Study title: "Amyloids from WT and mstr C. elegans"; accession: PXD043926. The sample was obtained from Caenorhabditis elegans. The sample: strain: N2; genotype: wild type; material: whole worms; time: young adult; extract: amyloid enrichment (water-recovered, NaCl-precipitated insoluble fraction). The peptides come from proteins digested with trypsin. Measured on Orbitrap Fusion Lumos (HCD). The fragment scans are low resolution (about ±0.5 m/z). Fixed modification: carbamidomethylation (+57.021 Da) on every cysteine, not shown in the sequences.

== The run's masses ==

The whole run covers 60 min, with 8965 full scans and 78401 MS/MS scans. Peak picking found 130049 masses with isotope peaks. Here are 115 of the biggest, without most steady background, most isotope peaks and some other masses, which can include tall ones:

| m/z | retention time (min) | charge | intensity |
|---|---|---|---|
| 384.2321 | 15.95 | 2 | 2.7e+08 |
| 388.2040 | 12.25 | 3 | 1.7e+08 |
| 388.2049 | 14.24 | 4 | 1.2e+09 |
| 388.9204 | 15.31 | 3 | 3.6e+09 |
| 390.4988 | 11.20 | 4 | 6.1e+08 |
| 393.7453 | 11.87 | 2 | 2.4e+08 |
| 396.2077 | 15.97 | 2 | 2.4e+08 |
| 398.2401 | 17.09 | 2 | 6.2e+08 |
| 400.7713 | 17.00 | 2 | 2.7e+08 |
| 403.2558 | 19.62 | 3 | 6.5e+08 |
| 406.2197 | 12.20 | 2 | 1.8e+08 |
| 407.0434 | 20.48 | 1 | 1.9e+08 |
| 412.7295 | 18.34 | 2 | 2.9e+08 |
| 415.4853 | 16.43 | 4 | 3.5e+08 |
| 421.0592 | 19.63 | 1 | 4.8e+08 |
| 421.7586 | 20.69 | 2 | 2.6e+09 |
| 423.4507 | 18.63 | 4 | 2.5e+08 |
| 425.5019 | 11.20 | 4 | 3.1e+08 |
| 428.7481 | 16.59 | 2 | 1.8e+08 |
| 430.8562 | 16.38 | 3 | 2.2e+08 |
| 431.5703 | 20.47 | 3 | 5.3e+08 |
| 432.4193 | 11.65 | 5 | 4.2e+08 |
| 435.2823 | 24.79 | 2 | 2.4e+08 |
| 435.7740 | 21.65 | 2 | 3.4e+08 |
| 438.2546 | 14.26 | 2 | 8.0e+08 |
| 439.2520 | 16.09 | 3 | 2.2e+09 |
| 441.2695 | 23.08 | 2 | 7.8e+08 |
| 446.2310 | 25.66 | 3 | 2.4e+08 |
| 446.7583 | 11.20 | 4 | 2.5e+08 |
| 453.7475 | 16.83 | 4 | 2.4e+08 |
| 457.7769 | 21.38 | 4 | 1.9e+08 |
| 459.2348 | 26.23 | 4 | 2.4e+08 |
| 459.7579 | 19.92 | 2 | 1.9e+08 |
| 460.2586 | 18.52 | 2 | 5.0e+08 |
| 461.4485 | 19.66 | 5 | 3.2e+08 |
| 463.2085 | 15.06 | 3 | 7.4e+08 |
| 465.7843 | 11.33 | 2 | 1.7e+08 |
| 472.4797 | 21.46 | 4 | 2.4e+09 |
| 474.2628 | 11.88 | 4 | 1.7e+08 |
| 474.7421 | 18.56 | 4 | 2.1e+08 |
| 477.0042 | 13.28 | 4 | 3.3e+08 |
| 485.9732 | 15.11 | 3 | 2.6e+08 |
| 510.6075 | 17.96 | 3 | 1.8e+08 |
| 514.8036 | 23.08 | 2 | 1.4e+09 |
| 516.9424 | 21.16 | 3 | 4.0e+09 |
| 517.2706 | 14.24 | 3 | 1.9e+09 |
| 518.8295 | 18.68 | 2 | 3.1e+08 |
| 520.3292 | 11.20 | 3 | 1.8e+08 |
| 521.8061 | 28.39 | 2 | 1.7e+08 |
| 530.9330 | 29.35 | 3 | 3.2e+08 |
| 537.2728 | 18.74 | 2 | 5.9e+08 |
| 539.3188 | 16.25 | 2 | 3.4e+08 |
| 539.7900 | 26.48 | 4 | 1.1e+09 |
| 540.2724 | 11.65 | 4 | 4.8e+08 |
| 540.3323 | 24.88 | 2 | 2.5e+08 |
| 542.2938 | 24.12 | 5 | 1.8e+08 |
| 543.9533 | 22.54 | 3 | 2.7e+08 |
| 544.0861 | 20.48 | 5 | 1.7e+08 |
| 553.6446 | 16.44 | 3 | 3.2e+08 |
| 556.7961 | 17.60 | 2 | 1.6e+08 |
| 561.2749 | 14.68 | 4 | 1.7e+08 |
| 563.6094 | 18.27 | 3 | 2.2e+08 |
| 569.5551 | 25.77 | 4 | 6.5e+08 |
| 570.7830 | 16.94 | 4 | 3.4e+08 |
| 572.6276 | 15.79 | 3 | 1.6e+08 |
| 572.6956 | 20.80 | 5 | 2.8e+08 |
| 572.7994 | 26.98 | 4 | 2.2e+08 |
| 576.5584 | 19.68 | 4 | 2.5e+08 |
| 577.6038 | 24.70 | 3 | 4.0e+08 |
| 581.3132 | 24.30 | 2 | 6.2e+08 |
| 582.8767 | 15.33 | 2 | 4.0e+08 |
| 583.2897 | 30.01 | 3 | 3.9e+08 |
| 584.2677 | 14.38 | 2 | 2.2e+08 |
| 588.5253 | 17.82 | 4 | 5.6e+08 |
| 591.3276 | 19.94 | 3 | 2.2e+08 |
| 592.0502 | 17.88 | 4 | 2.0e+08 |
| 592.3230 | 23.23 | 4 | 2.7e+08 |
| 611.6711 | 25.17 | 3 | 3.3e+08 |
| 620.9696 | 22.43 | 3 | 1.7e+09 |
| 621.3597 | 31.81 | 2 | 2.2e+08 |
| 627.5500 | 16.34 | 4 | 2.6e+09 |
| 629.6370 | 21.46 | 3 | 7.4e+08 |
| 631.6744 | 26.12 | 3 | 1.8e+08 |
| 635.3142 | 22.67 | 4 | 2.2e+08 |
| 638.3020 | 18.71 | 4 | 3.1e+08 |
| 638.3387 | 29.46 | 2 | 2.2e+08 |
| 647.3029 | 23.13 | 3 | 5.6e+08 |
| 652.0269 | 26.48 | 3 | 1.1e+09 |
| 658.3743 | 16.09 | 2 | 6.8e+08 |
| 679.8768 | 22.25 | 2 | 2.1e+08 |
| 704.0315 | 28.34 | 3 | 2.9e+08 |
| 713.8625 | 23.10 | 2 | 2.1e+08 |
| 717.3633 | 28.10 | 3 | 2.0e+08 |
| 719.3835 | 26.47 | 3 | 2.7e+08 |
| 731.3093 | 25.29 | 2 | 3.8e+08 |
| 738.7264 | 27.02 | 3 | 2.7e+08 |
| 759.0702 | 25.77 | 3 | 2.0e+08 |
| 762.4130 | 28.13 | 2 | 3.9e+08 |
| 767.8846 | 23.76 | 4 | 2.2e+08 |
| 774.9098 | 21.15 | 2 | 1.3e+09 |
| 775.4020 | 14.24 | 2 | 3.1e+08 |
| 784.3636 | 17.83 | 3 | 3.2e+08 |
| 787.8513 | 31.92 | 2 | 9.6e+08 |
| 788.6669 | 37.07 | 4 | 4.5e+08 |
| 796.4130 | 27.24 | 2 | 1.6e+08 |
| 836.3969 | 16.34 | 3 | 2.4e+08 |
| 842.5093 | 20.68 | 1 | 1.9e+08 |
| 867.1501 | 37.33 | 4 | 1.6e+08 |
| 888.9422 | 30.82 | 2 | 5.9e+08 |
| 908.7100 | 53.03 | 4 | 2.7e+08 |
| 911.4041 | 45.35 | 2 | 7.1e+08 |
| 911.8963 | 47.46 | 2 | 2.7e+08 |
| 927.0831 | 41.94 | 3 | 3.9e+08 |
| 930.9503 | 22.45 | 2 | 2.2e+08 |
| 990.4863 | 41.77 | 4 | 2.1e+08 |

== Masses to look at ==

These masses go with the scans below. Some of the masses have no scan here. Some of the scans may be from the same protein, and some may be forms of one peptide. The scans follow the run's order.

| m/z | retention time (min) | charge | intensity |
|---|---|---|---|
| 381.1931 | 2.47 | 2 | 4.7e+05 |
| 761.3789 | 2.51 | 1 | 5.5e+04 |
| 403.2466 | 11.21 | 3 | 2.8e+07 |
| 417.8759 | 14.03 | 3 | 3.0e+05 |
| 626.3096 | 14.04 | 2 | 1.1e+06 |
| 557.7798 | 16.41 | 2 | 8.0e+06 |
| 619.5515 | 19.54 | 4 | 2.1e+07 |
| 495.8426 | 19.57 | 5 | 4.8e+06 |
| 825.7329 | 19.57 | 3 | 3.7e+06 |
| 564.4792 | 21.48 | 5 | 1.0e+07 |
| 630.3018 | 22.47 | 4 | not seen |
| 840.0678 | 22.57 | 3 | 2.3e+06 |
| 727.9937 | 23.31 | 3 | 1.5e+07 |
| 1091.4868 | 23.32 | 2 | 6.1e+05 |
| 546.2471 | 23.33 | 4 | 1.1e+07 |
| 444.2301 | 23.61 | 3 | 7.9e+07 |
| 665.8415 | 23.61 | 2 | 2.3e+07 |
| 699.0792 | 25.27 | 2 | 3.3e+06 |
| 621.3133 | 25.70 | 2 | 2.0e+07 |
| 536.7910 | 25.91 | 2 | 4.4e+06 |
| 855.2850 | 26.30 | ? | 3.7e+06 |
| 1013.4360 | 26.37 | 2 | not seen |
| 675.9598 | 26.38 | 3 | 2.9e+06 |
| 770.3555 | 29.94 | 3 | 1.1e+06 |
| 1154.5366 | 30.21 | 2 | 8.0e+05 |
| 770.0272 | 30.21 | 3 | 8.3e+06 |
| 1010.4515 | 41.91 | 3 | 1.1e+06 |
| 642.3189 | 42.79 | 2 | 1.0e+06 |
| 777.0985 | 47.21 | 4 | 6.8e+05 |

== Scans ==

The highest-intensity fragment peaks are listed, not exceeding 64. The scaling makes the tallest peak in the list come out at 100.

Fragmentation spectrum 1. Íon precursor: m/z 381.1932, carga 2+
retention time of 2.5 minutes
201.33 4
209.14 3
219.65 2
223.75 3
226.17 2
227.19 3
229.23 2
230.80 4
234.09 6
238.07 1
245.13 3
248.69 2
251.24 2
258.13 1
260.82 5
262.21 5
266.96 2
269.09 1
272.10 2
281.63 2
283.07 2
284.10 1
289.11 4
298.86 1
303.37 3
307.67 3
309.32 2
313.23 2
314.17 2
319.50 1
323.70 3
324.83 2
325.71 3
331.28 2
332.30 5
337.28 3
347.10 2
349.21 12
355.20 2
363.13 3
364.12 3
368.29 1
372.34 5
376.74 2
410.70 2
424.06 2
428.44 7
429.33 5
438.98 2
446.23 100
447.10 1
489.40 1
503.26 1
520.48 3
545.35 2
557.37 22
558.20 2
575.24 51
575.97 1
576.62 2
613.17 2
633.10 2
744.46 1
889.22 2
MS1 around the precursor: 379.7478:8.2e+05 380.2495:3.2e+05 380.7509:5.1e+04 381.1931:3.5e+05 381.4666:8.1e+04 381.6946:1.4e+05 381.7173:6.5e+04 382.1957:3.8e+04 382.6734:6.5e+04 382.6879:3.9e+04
Ion assignments:
- y2-NH3, 245.13
- y2, 262.21
- y3, 349.21
- y4, 446.23
- y4 M+1, 447.10
- y5-H2O, 557.37
- y5, 575.24
Proposed peptide: SVEPSSR
Conf.: fairly confident, 95%
Next best: none found
Protein: Uncharacterized protein (CELE_R13H4.2, A5Z2W3)

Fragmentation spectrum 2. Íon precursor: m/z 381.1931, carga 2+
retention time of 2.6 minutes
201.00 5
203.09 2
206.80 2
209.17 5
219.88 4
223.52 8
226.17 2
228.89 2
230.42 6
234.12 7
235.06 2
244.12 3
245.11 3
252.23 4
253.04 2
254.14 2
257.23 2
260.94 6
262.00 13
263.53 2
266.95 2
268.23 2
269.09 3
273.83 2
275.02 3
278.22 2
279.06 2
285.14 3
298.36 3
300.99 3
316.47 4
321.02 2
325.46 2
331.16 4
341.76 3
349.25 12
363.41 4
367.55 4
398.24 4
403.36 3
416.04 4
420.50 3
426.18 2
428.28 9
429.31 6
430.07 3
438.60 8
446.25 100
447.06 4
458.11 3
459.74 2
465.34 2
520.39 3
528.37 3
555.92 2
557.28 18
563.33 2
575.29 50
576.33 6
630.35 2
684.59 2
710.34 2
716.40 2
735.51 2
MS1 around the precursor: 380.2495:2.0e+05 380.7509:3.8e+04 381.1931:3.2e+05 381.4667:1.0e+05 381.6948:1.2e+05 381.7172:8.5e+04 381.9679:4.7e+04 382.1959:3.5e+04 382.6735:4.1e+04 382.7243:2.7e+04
The same precursor as scan 1 and at about the same time. The peaks in common include that scan's y2, y3, y4 and y5.
Ion assignments:
- y2-H2O, 244.12
- y2, 262.00
- y3-H2O, 331.16
- y3, 349.25
- y4-H2O, 428.28
- y4, 446.25
- y4 M+1, 447.06
- y5-H2O, 557.28
- y5, 575.29
- y5 M+1, 576.33
Proposed peptide: SVEPSSR
Conf.: leaning, 70%
Next best: something else (doubtful, 30%)
Protein: Uncharacterized protein (CELE_R13H4.2, A5Z2W3), if the peptide is right

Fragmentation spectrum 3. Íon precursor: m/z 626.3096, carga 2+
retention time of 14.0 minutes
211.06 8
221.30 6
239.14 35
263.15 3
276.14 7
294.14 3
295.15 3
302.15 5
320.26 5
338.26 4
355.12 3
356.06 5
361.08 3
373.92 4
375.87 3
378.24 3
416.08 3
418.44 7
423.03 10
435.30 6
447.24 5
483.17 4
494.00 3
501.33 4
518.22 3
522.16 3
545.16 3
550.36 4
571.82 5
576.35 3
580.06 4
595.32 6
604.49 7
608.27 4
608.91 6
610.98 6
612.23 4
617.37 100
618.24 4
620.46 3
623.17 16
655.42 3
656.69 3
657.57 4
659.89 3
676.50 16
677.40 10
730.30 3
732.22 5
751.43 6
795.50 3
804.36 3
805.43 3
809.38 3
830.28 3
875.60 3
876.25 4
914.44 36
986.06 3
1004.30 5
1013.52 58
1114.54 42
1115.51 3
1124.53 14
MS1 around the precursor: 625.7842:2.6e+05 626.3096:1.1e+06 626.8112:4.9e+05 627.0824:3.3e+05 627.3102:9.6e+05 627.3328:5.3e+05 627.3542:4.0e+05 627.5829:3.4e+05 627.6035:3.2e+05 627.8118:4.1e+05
Ion assignments:
- a2, 211.06
- b2, 239.14
- y3, 435.30
- b4-H2O, 483.17
- b4, 501.33
- b5-NH3, 612.23
- parent-H2O(2+), 617.37
- y5, 623.17
- y6, 751.43
- y7, 914.44
- y8, 1013.52
- y9, 1114.54
- y9 M+1, 1115.51
Proposed peptide: HTVYQSTPYR
Conf.: confident, 99%
Next best: none found
Protein: Uncharacterized protein (CELE_R13H4.2, A5Z2W3)

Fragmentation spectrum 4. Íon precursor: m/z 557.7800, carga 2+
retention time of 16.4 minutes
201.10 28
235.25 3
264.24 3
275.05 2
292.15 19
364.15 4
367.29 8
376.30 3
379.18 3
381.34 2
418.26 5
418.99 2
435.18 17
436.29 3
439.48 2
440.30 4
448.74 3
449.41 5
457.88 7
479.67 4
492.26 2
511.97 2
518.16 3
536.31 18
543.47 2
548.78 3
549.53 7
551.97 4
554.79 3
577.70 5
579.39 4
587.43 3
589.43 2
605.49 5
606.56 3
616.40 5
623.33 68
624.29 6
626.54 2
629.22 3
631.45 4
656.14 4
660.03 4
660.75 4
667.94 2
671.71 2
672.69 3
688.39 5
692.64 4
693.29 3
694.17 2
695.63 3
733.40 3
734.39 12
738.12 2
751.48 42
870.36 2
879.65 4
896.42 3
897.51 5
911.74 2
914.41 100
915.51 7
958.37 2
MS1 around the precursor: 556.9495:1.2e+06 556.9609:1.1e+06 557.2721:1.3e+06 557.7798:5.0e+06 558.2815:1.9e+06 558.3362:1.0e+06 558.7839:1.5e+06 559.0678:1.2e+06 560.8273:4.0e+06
Relative to scan 3, this peptide measures about 137.06 Da lighter. Recurring here: that scan's y3, y5, y6 and y7. Shifted by that mass: that scan's b4 to 364.15 (b3 here).
Ion assignments:
- b2, 201.10
- b3, 364.15
- y3, 435.18
- y3 M+1, 436.29
- b4, 492.26
- y4, 536.31
- b5, 579.39
- y5, 623.33
- y5 M+1, 624.29
- y6-H2O, 733.40
- y6-NH3, 734.39
- y6, 751.48
- y7-H2O, 896.42
- y7, 914.41
- y7 M+1, 915.51
Proposed peptide: TVYQSTPYR
Conf.: confident, 99%
Next best: none found
Protein: Uncharacterized protein (CELE_R13H4.2, A5Z2W3)

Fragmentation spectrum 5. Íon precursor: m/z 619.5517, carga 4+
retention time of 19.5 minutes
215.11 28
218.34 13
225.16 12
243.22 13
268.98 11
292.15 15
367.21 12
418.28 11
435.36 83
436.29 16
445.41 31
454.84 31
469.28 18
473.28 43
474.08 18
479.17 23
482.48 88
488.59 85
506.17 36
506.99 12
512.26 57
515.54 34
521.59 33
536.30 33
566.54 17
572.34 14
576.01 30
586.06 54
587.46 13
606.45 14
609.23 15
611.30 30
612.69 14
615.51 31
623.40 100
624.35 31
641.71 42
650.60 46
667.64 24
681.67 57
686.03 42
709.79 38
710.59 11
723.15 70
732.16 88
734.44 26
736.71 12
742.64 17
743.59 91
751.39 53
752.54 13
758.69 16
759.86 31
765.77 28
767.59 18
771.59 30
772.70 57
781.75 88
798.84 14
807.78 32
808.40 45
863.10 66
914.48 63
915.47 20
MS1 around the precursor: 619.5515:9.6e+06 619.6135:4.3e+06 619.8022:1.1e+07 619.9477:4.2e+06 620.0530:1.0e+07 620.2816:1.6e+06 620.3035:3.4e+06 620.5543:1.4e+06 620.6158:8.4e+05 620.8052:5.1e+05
Compared with scan 3, this peptide measures about 1223.57 Da heavier. Shared peaks include that scan's y3, y5, y6 and y7.
Ion assignments:
- y3(2+), 218.34
- y3-NH3 or y10(3+), 418.28
- y3, 435.36
- y3 M+1, 436.29
- b11(3+), 488.59
- y4, 536.30
- y5, 623.40
- y5 M+1, 624.35
- b11(2+), 732.16
- y6-NH3, 734.44
- y17(3+), 742.64
- y6, 751.39
- y6 M+1, 752.54
- y18(3+), 771.59
- b12(2+), 781.75
- b13(2+), 863.10
- y7, 914.48
- y7 M+1, 915.47
Proposed peptide: YSDKYRPQWHTVYQSTPYR
Conf.: confident, 99%
Next best: none found
Protein: Uncharacterized protein (CELE_R13H4.2, A5Z2W3)

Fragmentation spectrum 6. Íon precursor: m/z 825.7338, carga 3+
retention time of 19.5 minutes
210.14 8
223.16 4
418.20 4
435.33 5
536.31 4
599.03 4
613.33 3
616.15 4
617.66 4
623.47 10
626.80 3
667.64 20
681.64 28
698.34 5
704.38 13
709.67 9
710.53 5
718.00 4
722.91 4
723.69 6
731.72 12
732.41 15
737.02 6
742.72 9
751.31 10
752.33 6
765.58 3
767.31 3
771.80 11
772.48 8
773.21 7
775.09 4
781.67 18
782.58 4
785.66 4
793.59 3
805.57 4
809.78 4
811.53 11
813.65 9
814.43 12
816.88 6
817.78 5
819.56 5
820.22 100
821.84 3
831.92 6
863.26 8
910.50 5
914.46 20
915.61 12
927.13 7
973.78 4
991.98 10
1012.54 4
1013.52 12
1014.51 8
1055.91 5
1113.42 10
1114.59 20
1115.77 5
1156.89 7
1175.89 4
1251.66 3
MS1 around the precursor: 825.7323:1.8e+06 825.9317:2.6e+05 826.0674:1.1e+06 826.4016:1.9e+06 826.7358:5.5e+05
The same neutral mass as scan 5, at another charge and at about the same time. Recurring here: scan 5's b13(2+), y3, y4, y5, y6, y7, y17(3+) and y18(3+).
Ion assignments:
- a2, 223.16
- y3, 435.33
- y4, 536.31
- y5, 623.47
- b10(2+), 681.64
- y16(3+), 704.38
- b11(2+), 731.72
- y17(3+), 742.72
- y6, 751.31
- y6 M+1, 752.33
- y18(3+), 771.80
- b12(2+), 781.67
- b6, 813.65
- y13(2+), 831.92
- b13(2+), 863.26
- b7, 910.50
- y7, 914.46
- y7 M+1, 915.61
- b14(2+), 927.13
- y15(2+), 991.98
- y8, 1013.52
- y8 M+1, 1014.51
- y17(2+), 1113.42
- y9, 1114.59
- y9 M+1, 1115.77
- y10, 1251.66
Proposed peptide: YSDKYRPQWHTVYQSTPYR
Conf.: confident, 99%
Next best: none found
Protein: Uncharacterized protein (CELE_R13H4.2, A5Z2W3)

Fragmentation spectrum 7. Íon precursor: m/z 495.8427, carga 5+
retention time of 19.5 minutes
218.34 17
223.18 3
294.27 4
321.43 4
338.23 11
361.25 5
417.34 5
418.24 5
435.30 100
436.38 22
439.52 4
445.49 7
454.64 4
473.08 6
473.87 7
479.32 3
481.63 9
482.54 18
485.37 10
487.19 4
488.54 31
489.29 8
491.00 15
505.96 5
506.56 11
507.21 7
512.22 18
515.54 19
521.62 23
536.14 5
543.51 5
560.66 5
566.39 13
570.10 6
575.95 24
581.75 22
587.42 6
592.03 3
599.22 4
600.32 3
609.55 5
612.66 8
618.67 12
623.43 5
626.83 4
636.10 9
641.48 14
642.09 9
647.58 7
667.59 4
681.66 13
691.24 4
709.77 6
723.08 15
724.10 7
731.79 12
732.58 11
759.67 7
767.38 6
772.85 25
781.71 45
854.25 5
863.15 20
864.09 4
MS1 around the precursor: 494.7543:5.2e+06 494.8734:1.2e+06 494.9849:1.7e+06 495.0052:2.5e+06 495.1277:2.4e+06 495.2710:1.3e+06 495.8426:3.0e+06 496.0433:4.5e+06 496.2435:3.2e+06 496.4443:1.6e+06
Same neutral mass as scan 5, at another charge and at about the same time. The peaks in common include scan 5's b11(2+), b11(3+), b12(2+), b13(2+), y3, y3(2+), y4 and y5.
Ion assignments:
- y3(2+), 218.34
- a2, 223.18
- y2, 338.23
- y3, 435.30
- y3 M+1, 436.38
- b11(3+), 488.54
- y4, 536.14
- b13(3+), 575.95
- y5, 623.43
- b10(2+), 681.66
- b11-H2O(2+), 723.08
- b11(2+), 731.79
- b12(2+), 781.71
- b13(2+), 863.15
Proposed peptide: YSDKYRPQWHTVYQSTPYR
Conf.: confident, 99%
Next best: none found
Protein: Uncharacterized protein (CELE_R13H4.2, A5Z2W3)

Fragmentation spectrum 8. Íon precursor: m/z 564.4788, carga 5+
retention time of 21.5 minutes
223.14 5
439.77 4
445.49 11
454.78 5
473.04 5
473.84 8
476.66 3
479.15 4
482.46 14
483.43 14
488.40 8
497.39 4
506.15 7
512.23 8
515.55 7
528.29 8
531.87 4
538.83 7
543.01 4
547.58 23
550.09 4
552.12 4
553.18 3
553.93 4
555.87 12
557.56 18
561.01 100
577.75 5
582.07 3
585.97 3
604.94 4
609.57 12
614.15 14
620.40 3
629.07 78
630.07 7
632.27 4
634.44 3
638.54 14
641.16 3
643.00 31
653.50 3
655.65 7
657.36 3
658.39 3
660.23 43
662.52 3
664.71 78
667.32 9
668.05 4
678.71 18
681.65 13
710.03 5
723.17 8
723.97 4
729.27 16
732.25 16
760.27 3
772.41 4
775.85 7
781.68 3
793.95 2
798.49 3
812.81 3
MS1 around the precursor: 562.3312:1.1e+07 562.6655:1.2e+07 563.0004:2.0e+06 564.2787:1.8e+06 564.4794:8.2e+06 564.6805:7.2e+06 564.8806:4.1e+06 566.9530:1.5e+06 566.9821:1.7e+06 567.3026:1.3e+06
Ion assignments:
- a2, 223.14
- y8(2+), 547.58
- parent-H2O(5+), 561.01
- y9(2+), 629.07
- b5, 657.36
- y10(2+), 678.71
- b10(2+), 681.65
- y11(2+), 729.27
- b11(2+), 732.25
Proposed peptide: YSDKYRPQWHTVYQSTPYRWR selected as M+1
Conf.: leaning, 80%
Next best: something else (doubtful, 20%)
Protein: Uncharacterized protein (CELE_R13H4.2, A5Z2W3), if the peptide is right

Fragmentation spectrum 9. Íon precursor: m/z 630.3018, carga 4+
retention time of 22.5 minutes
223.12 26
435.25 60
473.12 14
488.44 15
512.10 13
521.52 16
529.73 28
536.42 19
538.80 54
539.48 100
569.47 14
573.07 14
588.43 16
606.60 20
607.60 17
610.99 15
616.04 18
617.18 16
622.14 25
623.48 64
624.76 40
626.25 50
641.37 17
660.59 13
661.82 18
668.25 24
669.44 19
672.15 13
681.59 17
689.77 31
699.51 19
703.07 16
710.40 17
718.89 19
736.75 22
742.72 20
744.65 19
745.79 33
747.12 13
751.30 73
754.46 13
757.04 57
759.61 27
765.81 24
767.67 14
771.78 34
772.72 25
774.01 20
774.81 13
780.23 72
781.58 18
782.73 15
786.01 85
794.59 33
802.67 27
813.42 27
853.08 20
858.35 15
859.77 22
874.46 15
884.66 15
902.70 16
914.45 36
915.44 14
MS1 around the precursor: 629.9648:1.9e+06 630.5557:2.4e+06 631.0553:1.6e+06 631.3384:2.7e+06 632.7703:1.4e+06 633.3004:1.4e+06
Ion assignments: none
Proposed peptide: unknown

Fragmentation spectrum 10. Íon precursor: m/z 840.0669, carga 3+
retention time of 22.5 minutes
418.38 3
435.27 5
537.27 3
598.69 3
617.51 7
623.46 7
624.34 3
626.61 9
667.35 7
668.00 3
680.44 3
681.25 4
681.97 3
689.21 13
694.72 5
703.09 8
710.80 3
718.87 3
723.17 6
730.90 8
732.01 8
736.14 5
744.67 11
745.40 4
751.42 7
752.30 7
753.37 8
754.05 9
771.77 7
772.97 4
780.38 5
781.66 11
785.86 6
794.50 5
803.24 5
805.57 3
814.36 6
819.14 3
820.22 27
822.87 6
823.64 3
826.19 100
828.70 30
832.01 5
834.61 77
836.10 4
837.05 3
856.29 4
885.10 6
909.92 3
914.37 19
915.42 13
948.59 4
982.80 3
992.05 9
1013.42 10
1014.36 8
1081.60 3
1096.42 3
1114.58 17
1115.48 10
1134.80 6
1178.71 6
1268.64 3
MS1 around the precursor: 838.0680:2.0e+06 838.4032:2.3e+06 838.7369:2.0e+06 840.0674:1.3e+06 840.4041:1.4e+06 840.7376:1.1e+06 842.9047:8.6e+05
Relative to scan 6, this peptide measures about 43.00 Da heavier. Recurring here: that scan's y3, y6, y7, y8, y9 and y13(2+). Moved by the same mass, divided by the ion's charge: that scan's b6 to 856.29, b10(2+) to 703.09, b11(2+) to 753.37, b14(2+) to 948.59.
Ion assignments:
- y3, 435.27
- b4, 537.27
- y10(2+), 626.61
- b10(2+), 703.09
- y6, 751.42
- b11(2+), 753.37
- y13(2+), 832.01
- b6, 856.29
- y14(2+), 909.92
- y7, 914.37
- y7 M+1, 915.42
- b14(2+), 948.59
- y8, 1013.42
- y8 M+1, 1014.36
- b8, 1081.60
- y9, 1114.58
- y9 M+1, 1115.48
Proposed peptide: YSDK[+43.0058]YRPQWHTVYQSTPYR
Conf.: fairly confident, 85%
Next best: something else (doubtful, 15%)
Protein: Uncharacterized protein (CELE_R13H4.2, A5Z2W3)

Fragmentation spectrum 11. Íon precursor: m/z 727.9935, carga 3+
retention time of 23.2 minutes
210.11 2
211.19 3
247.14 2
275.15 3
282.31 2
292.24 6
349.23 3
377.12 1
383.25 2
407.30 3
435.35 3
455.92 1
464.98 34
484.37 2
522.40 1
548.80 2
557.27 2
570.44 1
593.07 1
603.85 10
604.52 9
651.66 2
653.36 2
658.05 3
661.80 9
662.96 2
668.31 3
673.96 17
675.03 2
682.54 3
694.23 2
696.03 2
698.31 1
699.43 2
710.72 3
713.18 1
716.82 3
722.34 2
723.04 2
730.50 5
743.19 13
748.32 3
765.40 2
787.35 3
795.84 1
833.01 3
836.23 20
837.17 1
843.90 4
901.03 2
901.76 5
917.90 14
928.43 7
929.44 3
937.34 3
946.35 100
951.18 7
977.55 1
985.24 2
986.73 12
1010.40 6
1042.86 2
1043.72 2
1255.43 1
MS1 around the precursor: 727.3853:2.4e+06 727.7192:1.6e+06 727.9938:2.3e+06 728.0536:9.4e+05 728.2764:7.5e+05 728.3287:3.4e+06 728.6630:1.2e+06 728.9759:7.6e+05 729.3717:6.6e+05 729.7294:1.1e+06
Ion assignments:
- b2-NH3, 275.15
- b2, 292.24
- b3, 349.23
- y6(2+), 383.25
- y7(2+), 464.98
- y9(2+), 603.85
- y5, 668.31
- y15(3+), 673.96
- y11(2+), 743.19
- y6-NH3, 748.32
- y6, 765.40
- y7, 928.43
- y7 M+1, 929.44
- y14(2+), 946.35
Proposed peptide: YKGYWYDYDYPSSYRR
Conf.: confident, 99%
Next best: none found
Protein: Uncharacterized protein (CELE_R13H4.2, A5Z2W3)

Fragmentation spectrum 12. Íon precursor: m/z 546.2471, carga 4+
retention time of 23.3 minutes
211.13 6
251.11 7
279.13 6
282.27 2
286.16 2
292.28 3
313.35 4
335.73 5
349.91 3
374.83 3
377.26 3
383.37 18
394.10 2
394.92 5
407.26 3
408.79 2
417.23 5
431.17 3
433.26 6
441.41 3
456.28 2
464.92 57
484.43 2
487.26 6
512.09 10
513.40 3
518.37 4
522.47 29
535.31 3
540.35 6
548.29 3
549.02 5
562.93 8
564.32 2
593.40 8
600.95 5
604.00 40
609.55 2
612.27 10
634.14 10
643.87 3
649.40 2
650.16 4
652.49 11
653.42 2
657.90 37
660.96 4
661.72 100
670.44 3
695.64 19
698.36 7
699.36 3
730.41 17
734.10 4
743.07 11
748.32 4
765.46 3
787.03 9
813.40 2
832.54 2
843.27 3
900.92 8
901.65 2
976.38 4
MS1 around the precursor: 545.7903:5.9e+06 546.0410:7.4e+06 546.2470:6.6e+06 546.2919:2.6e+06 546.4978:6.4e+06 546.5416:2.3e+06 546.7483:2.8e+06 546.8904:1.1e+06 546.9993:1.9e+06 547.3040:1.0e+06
The same neutral mass as scan 11, in a different charge state and at about the same time. Recurring here: scan 11's b2, y6, y6(2+), y7(2+), y9(2+) and y11(2+).
Ion assignments:
- b2, 292.28
- y6(2+), 383.37
- y7(2+), 464.92
- b4, 512.09
- y8(2+), 522.47
- y9(2+), 604.00
- y13(3+), 612.27
- y10-H2O(2+), 652.49
- y10(2+), 661.72
- b5, 698.36
- b5 M+1, 699.36
- y11(2+), 743.07
- y6, 765.46
- b7, 976.38
Proposed peptide: YKGYWYDYDYPSSYRR
Conf.: confident, 99%
Next best: none found
Protein: Uncharacterized protein (CELE_R13H4.2, A5Z2W3)

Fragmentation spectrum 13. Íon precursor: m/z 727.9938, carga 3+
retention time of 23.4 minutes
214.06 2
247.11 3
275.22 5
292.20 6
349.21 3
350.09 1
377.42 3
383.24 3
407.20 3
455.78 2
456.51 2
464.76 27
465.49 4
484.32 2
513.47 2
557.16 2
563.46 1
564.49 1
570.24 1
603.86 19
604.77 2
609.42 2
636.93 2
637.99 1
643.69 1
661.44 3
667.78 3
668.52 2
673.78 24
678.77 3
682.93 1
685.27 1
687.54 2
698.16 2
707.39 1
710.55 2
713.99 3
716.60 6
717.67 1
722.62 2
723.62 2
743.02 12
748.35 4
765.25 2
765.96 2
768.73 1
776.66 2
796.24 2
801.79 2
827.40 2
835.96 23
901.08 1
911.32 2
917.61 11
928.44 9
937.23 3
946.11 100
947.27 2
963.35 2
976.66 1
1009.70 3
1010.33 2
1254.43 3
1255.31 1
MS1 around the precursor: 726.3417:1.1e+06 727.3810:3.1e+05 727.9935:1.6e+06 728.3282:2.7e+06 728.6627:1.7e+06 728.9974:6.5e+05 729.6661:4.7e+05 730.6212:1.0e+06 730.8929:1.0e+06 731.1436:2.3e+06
The same neutral mass as scan 12, in a different charge state and at about the same time. Recurring here: scan 12's b2, y6(2+), y7(2+), y9(2+), y10(2+) and y11(2+).
Ion assignments:
- b2-NH3, 275.22
- b2, 292.20
- b3, 349.21
- y6(2+), 383.24
- y7(2+), 464.76
- a4, 484.32
- y9(2+), 603.86
- y10(2+), 661.44
- y15(3+), 673.78
- y11(2+), 743.02
- y6-NH3, 748.35
- y12(2+) or b13-H2O(2+), 835.96
- y13(2+) or b14-H2O(2+), 917.61
- y7, 928.44
- y14(2+), 946.11
- y15(2+), 1010.33
- b9, 1254.43
- b9 M+1, 1255.31
Proposed peptide: YKGYWYDYDYPSSYRR
Conf.: confident, 99%
Next best: none found
Protein: Uncharacterized protein (CELE_R13H4.2, A5Z2W3)

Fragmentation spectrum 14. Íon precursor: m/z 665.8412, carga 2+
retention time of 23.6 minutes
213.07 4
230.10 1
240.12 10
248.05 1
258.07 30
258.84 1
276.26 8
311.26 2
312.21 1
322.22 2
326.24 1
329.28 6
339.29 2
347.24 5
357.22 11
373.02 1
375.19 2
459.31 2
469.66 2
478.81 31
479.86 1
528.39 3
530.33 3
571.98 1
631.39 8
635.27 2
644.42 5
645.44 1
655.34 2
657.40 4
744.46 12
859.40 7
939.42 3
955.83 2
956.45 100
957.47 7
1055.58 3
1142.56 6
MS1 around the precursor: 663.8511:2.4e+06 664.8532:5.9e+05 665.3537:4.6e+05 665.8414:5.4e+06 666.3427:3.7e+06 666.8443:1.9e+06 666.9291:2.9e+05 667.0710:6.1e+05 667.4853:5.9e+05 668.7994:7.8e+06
Ion assignments:
- b3-H2O, 258.07
- b3, 276.26
- y2, 322.22
- a4, 347.24
- b4-H2O, 357.22
- b4, 375.19
- y3, 459.31
- y8(2+), 478.81
- y9(2+), 528.39
- y4, 530.33
- y5, 631.39
- y6, 744.46
- y7, 859.40
- y8-NH3, 939.42
- y8, 956.45
- y8 M+1, 957.47
- y9, 1055.58
- y10, 1142.56
Proposed peptide: TSSVPDLTAHFR
Conf.: confident, 99%
Next best: none found
Protein: Uncharacterized protein (CELE_R13H4.2, A5Z2W3)

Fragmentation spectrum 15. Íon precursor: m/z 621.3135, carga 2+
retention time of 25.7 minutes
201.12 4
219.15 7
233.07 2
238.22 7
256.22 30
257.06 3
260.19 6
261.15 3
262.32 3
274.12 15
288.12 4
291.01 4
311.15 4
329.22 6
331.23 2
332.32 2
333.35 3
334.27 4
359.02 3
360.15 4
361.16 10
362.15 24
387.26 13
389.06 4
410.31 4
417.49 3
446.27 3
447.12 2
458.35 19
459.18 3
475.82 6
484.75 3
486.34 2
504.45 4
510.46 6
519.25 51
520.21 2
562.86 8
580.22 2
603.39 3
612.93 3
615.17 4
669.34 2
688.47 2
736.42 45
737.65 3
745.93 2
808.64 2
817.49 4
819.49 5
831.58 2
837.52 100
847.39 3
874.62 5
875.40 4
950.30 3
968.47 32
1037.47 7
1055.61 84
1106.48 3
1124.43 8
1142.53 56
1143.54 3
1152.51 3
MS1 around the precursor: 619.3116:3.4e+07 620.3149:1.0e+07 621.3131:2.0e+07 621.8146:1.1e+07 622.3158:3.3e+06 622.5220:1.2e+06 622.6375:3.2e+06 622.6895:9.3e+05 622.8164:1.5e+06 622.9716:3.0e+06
Ion assignments:
- y2-H2O or b3-H2O, 256.22
- b3 or y2, 274.12
- y3, 387.26
- y4, 458.35
- y4 M+1, 459.18
- y9-H2O(2+), 519.25
- y10-H2O(2+), 562.86
- y6, 736.42
- y7-H2O, 819.49
- y7, 837.52
- y8, 968.47
- y9-H2O, 1037.47
- y9, 1055.61
- y10, 1142.53
- y10 M+1, 1143.54
Proposed peptide: VSSMTDYALVR
Conf.: confident, 99%
Next best: none found
Protein: Uncharacterized protein (CELE_R13H4.2, A5Z2W3)

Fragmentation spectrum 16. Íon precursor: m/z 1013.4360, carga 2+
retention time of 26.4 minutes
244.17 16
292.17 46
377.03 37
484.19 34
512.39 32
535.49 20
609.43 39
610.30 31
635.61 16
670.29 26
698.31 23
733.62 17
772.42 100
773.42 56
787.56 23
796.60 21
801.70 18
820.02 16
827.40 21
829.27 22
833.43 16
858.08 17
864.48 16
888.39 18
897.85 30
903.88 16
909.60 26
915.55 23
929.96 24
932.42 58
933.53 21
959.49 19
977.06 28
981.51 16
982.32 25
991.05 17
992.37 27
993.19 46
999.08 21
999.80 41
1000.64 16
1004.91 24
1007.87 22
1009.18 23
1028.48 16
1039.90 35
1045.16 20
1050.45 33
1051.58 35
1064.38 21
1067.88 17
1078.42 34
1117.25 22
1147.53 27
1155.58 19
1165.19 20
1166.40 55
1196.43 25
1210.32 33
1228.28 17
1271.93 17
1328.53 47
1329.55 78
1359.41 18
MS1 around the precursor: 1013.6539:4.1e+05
Against scan 11, the neutral mass is about 156.10 Da lighter. The peaks in common include that scan's b2. Shifted by that mass: that scan's y6 to 609.43 (y5 here), y7 to 772.42 (y6 here).
Ion assignments:
- b2, 292.17
- y4 or b4, 512.39
- y5, 609.43
- a5, 670.29
- b5, 698.31
- y6, 772.42
- y6 M+1, 773.42
- a6, 833.43
- b7-NH3, 959.49
- y8, 1050.45
- y9-H2O, 1147.53
- y10, 1328.53
Proposed peptide: YKGYWYDYDYPSSYR
Conf.: confident, 99%
Next best: none found
Protein: Uncharacterized protein (CELE_R13H4.2, A5Z2W3)

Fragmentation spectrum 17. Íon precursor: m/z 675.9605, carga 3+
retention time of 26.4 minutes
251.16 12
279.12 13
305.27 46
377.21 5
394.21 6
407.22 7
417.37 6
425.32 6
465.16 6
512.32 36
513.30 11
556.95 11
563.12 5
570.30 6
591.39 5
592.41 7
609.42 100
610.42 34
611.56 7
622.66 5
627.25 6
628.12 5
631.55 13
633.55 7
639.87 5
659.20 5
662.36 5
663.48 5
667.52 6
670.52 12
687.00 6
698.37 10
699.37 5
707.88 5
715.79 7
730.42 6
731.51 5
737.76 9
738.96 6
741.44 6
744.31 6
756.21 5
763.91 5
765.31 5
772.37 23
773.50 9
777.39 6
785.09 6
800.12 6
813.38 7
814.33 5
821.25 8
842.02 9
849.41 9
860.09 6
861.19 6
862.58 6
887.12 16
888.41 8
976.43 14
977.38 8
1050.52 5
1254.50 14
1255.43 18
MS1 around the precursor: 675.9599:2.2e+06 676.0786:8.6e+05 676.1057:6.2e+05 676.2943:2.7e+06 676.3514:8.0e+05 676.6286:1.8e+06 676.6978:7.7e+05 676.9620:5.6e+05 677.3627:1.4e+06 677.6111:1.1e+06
The same neutral mass as scan 16, in a different charge state and at about the same time. Recurring here: that scan's b5, y5, y6 and y8.
Ion assignments:
- y5(2+), 305.27
- y3-H2O, 407.22
- y3, 425.32
- y4 or b4, 512.32
- b8(2+), 570.30
- y5-H2O, 591.39
- y5, 609.42
- y5 M+1, 610.42
- b5, 698.37
- b5 M+1, 699.37
- y6, 772.37
- y6 M+1, 773.50
- b7, 976.43
- b7 M+1, 977.38
- y8, 1050.52
- b9, 1254.50
Proposed peptide: YKGYWYDYDYPSSYR
Conf.: confident, 99%
Next best: none found
Protein: Uncharacterized protein (CELE_R13H4.2, A5Z2W3)

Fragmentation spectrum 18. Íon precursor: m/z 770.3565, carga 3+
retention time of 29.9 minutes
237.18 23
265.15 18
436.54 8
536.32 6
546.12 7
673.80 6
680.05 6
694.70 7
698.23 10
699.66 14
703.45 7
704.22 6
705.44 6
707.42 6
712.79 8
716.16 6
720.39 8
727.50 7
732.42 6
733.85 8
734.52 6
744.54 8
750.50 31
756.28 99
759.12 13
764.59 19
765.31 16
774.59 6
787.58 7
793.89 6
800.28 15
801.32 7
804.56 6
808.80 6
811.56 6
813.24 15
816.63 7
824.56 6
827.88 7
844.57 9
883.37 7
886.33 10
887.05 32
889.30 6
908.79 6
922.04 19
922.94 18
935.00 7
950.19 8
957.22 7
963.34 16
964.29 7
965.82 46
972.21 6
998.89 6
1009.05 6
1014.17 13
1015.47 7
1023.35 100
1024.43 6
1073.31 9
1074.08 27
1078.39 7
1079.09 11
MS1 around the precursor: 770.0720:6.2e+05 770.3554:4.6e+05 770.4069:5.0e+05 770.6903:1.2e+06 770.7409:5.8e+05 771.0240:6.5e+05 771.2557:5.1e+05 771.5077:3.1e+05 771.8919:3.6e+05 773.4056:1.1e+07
Ion assignments:
- a2, 237.18
- b2, 265.15
- y4, 536.32
- b11(2+), 673.80
- y11(2+), 756.28
- parent-H2O(3+), 764.59
- y6, 800.28
- y6 M+1, 801.32
- y12(2+), 813.24
- y13(2+), 886.33
- y14(2+), 922.04
- y7, 963.34
- y7 M+1, 964.29
- y15(2+), 965.82
- y16-H2O(2+), 1014.17
- y16(2+), 1023.35
- y17(2+), 1073.31
- y8, 1078.39
Proposed peptide: YTDSAFNRYLN[+0.9840]YTYTPYR
Conf.: fairly confident, 90%
Next best: YTDSAFN[+0.9840]RYLNYTYTPYR (doubtful, 10%)
Same sequence; the site is what is uncertain.
Protein: Uncharacterized protein (CELE_R13H4.2, A5Z2W3)

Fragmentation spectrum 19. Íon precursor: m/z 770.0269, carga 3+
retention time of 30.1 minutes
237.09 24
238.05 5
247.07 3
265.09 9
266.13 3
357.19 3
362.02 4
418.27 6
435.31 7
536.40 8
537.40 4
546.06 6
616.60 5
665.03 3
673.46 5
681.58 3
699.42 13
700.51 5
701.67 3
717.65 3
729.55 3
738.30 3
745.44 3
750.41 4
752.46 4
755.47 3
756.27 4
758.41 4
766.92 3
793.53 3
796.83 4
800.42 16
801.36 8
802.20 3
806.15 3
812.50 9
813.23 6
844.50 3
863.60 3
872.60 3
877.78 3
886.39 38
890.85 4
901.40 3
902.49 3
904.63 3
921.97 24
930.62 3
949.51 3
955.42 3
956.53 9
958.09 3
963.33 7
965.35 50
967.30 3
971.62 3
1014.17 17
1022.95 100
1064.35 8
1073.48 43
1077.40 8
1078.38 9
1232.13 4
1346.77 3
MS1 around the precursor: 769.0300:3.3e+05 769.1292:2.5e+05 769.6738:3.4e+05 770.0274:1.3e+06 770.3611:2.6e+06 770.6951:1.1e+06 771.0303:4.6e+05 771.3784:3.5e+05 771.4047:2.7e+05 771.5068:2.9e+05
Compared with scan 18, the neutral mass is about 0.99 Da lighter. Recurring here: that scan's b2, b11(2+), y4, y6, y13(2+), y15(2+), y16(2+) and y17(2+).
Ion assignments:
- a2, 237.09
- b2-H2O, 247.07
- b2, 265.09
- y3-NH3, 418.27
- y3, 435.31
- y4, 536.40
- y4 M+1, 537.40
- b10(2+), 616.60
- b11(2+), 673.46
- y5, 699.42
- y5 M+1, 700.51
- y6, 800.42
- y6 M+1, 801.36
- y12(2+), 812.50
- y13(2+), 886.39
- b8, 955.42
- y15(2+), 965.35
- y16(2+), 1022.95
- y17(2+), 1073.48
- y8, 1077.40
Proposed peptide: YTDSAFNRYLNYTYTPYR
Conf.: confident, 99%
Next best: none found
Protein: Uncharacterized protein (CELE_R13H4.2, A5Z2W3)

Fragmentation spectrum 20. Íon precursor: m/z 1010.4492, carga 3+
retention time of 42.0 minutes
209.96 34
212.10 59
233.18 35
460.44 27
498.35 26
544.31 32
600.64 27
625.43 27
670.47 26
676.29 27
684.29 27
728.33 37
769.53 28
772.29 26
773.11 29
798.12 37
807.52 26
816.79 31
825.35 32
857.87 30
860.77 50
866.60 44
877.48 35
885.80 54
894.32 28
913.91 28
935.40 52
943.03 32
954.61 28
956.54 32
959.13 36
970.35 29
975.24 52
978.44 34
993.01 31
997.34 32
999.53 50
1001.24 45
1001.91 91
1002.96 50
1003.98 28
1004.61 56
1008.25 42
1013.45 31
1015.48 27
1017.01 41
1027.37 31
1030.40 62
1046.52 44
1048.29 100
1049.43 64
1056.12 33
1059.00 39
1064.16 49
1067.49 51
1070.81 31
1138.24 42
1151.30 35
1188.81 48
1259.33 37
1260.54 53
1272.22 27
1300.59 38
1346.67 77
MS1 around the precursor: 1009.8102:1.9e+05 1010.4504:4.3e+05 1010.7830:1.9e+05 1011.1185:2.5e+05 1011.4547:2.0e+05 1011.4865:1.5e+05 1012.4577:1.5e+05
Ion assignments:
- y4, 625.43
- y6, 769.53
- b6, 772.29
- y13(2+), 885.80
- b7 or b14(2+), 935.40
- y8, 1046.52
- y10, 1346.67
Proposed peptide: RYSYSDYLPNPYYWNNYGSYWTR selected as M+1
Conf.: leaning, 80%
Next best: RYSYSDYLPN[+0.9840]PYYWNNYGSYWTR (doubtful, 10%)
A deamidated peptide is hard to tell from a heavier isotope of the unmodified one.
Protein: Uncharacterized protein (CELE_R13H4.2, A5Z2W3)

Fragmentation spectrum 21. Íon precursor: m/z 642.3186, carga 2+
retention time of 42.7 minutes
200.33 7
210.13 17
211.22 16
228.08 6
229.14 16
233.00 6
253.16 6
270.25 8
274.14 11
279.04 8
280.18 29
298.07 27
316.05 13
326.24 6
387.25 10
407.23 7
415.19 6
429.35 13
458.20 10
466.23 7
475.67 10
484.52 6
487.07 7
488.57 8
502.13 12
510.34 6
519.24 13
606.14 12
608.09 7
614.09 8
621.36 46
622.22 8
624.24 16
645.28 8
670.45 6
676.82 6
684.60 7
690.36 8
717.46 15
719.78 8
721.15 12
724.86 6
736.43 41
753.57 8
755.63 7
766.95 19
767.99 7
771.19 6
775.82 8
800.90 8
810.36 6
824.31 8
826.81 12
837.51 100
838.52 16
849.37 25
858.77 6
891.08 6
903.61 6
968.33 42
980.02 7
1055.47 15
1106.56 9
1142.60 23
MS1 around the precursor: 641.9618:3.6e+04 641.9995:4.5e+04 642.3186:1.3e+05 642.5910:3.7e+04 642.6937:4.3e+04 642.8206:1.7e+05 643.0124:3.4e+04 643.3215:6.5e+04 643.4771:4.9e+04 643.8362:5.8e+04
Relative to scan 15, the neutral mass is about 42.01 Da heavier. Recurring here: that scan's y3, y4, y6, y7, y8, y9 and y10.
Ion assignments:
- b2, 229.14
- y2, 274.14
- b3-H2O, 298.07
- b3, 316.05
- y3, 387.25
- b4-H2O, 429.35
- y4, 458.20
- y5, 621.36
- y5 M+1, 622.22
- b6-H2O, 645.28
- y6, 736.43
- y7, 837.51
- y7 M+1, 838.52
- y8, 968.33
- y9, 1055.47
- y10, 1142.60
Proposed peptide: [+42.0106]-VSSMTDYALVR
Conf.: confident, 99%
Next best: none found
Protein: Uncharacterized protein (CELE_R13H4.2, A5Z2W3)

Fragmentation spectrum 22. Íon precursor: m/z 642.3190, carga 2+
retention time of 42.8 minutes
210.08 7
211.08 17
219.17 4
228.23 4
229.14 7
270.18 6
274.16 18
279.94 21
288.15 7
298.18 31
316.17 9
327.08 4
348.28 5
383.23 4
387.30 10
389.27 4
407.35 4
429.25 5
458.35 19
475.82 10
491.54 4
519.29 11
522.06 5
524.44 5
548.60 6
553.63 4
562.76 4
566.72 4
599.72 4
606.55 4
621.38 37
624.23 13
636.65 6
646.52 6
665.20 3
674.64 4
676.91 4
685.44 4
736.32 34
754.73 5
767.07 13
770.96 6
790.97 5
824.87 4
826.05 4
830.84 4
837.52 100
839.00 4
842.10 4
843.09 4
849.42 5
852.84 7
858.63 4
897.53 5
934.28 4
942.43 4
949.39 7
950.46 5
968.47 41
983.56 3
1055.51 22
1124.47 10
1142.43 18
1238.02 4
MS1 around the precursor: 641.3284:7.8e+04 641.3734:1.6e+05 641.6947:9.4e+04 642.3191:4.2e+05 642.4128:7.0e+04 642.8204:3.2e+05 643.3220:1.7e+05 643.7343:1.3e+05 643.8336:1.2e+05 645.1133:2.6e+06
The same precursor as scan 21 and at about the same time. Shared peaks include scan 21's y3, y4, y5, y6, y7, y8, y9 and y10.
Ion assignments:
- b2-H2O, 211.08
- b2, 229.14
- y2, 274.16
- a3, 288.15
- b3-H2O, 298.18
- b3, 316.17
- y3, 387.30
- b4-H2O, 429.25
- y4, 458.35
- y8-H2O(2+), 475.82
- y9-H2O(2+), 519.29
- y5, 621.38
- y6, 736.32
- y7, 837.52
- b8, 897.53
- y8, 968.47
- y9, 1055.51
- y10-H2O, 1124.47
- y10, 1142.43
Proposed peptide: [+42.0106]-VSSMTDYALVR
Conf.: confident, 99%
Next best: none found
Protein: Uncharacterized protein (CELE_R13H4.2, A5Z2W3)

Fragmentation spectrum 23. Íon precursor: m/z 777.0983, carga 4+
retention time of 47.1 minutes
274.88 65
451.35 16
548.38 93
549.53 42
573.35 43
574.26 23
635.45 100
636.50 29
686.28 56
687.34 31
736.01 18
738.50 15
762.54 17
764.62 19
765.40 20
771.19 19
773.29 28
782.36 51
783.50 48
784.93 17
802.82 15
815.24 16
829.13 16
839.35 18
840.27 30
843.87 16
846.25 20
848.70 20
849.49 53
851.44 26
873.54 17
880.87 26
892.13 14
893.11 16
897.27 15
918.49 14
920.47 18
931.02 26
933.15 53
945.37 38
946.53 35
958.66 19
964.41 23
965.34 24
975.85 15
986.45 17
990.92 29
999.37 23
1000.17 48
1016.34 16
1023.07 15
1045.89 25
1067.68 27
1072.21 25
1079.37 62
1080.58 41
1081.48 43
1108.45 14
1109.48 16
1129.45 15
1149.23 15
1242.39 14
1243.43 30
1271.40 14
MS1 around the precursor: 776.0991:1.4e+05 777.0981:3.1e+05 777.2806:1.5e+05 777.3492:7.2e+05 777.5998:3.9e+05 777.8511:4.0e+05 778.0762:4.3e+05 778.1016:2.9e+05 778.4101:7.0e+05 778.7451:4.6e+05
Ion assignments:
- y4(2+), 274.88
- y3, 451.35
- y4, 548.38
- y4 M+1, 549.53
- b4, 573.35
- y5, 635.45
- y5 M+1, 636.50
- b5, 686.28
- b5 M+1, 687.34
- y6-NH3, 765.40
- y6, 782.36
- y12(2+) or y18-H2O(3+), 839.35
- b6, 849.49
- y7, 945.37
- b7, 964.41
- b14(2+), 999.37
- b8, 1079.37
- y8, 1108.45
- y16(2+), 1129.45
- b9, 1242.39
Proposed peptide: RDWDLYDDYWYDKYYYFSPLYR
Conf.: confident, 99%
Next best: none found
Protein: Uncharacterized protein (CELE_R13H4.2, A5Z2W3)

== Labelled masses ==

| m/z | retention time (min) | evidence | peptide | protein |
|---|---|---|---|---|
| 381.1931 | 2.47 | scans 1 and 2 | SVEPSSR | Uncharacterized protein (A5Z2W3) |
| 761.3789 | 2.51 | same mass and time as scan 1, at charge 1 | SVEPSSR | Uncharacterized protein (A5Z2W3) |
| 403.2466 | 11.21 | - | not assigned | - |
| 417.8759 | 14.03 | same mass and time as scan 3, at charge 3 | HTVYQSTPYR | Uncharacterized protein (A5Z2W3) |
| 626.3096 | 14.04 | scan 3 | HTVYQSTPYR | Uncharacterized protein (A5Z2W3) |
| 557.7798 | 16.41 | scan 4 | TVYQSTPYR | Uncharacterized protein (A5Z2W3) |
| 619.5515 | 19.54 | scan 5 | YSDKYRPQWHTVYQSTPYR | Uncharacterized protein (A5Z2W3) |
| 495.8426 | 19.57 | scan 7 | YSDKYRPQWHTVYQSTPYR | Uncharacterized protein (A5Z2W3) |
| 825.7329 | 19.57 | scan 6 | YSDKYRPQWHTVYQSTPYR | Uncharacterized protein (A5Z2W3) |
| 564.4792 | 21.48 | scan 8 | YSDKYRPQWHTVYQSTPYRWR selected as M+1 (uncertain) | Uncharacterized protein (A5Z2W3), if the peptide is right |
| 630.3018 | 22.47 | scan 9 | not assigned | - |
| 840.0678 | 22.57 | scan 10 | YSDK[+43.0058]YRPQWHTVYQSTPYR | Uncharacterized protein (A5Z2W3) |
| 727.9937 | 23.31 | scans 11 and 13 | YKGYWYDYDYPSSYRR | Uncharacterized protein (A5Z2W3) |
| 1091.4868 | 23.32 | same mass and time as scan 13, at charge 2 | YKGYWYDYDYPSSYRR | Uncharacterized protein (A5Z2W3) |
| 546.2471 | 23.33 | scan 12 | YKGYWYDYDYPSSYRR | Uncharacterized protein (A5Z2W3) |
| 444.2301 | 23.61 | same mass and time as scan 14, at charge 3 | TSSVPDLTAHFR | Uncharacterized protein (A5Z2W3) |
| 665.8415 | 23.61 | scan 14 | TSSVPDLTAHFR | Uncharacterized protein (A5Z2W3) |
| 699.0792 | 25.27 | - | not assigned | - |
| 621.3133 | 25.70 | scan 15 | VSSMTDYALVR | Uncharacterized protein (A5Z2W3) |
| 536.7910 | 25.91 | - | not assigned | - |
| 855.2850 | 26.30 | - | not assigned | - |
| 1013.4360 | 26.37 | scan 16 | YKGYWYDYDYPSSYR | Uncharacterized protein (A5Z2W3) |
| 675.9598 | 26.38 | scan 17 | YKGYWYDYDYPSSYR | Uncharacterized protein (A5Z2W3) |
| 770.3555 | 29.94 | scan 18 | YTDSAFNRYLN[+0.9840]YTYTPYR (site uncertain) | Uncharacterized protein (A5Z2W3) |
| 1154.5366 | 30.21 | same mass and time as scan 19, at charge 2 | YTDSAFNRYLNYTYTPYR | Uncharacterized protein (A5Z2W3) |
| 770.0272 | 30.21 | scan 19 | YTDSAFNRYLNYTYTPYR | Uncharacterized protein (A5Z2W3) |
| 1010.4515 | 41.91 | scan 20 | RYSYSDYLPNPYYWNNYGSYWTR selected as M+1 (uncertain) | Uncharacterized protein (A5Z2W3) |
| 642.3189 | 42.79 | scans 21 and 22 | [+42.0106]-VSSMTDYALVR | Uncharacterized protein (A5Z2W3) |
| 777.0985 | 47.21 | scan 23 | RDWDLYDDYWYDKYYYFSPLYR | Uncharacterized protein (A5Z2W3) |

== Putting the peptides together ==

- Scans 1, 3, 4, 5, 6, 7, 10, 11, 12, 13, 14, 15, 16, 17, 18, 19, 20, 21, 22 and 23: 11 peptides of Uncharacterized protein (CELE_R13H4.2, A5Z2W3). These scans cover residues 2-12, 22-28, 34-64, 67-88 and 96-152 of its 225 residues. Scans 2 and 8 may belong here too.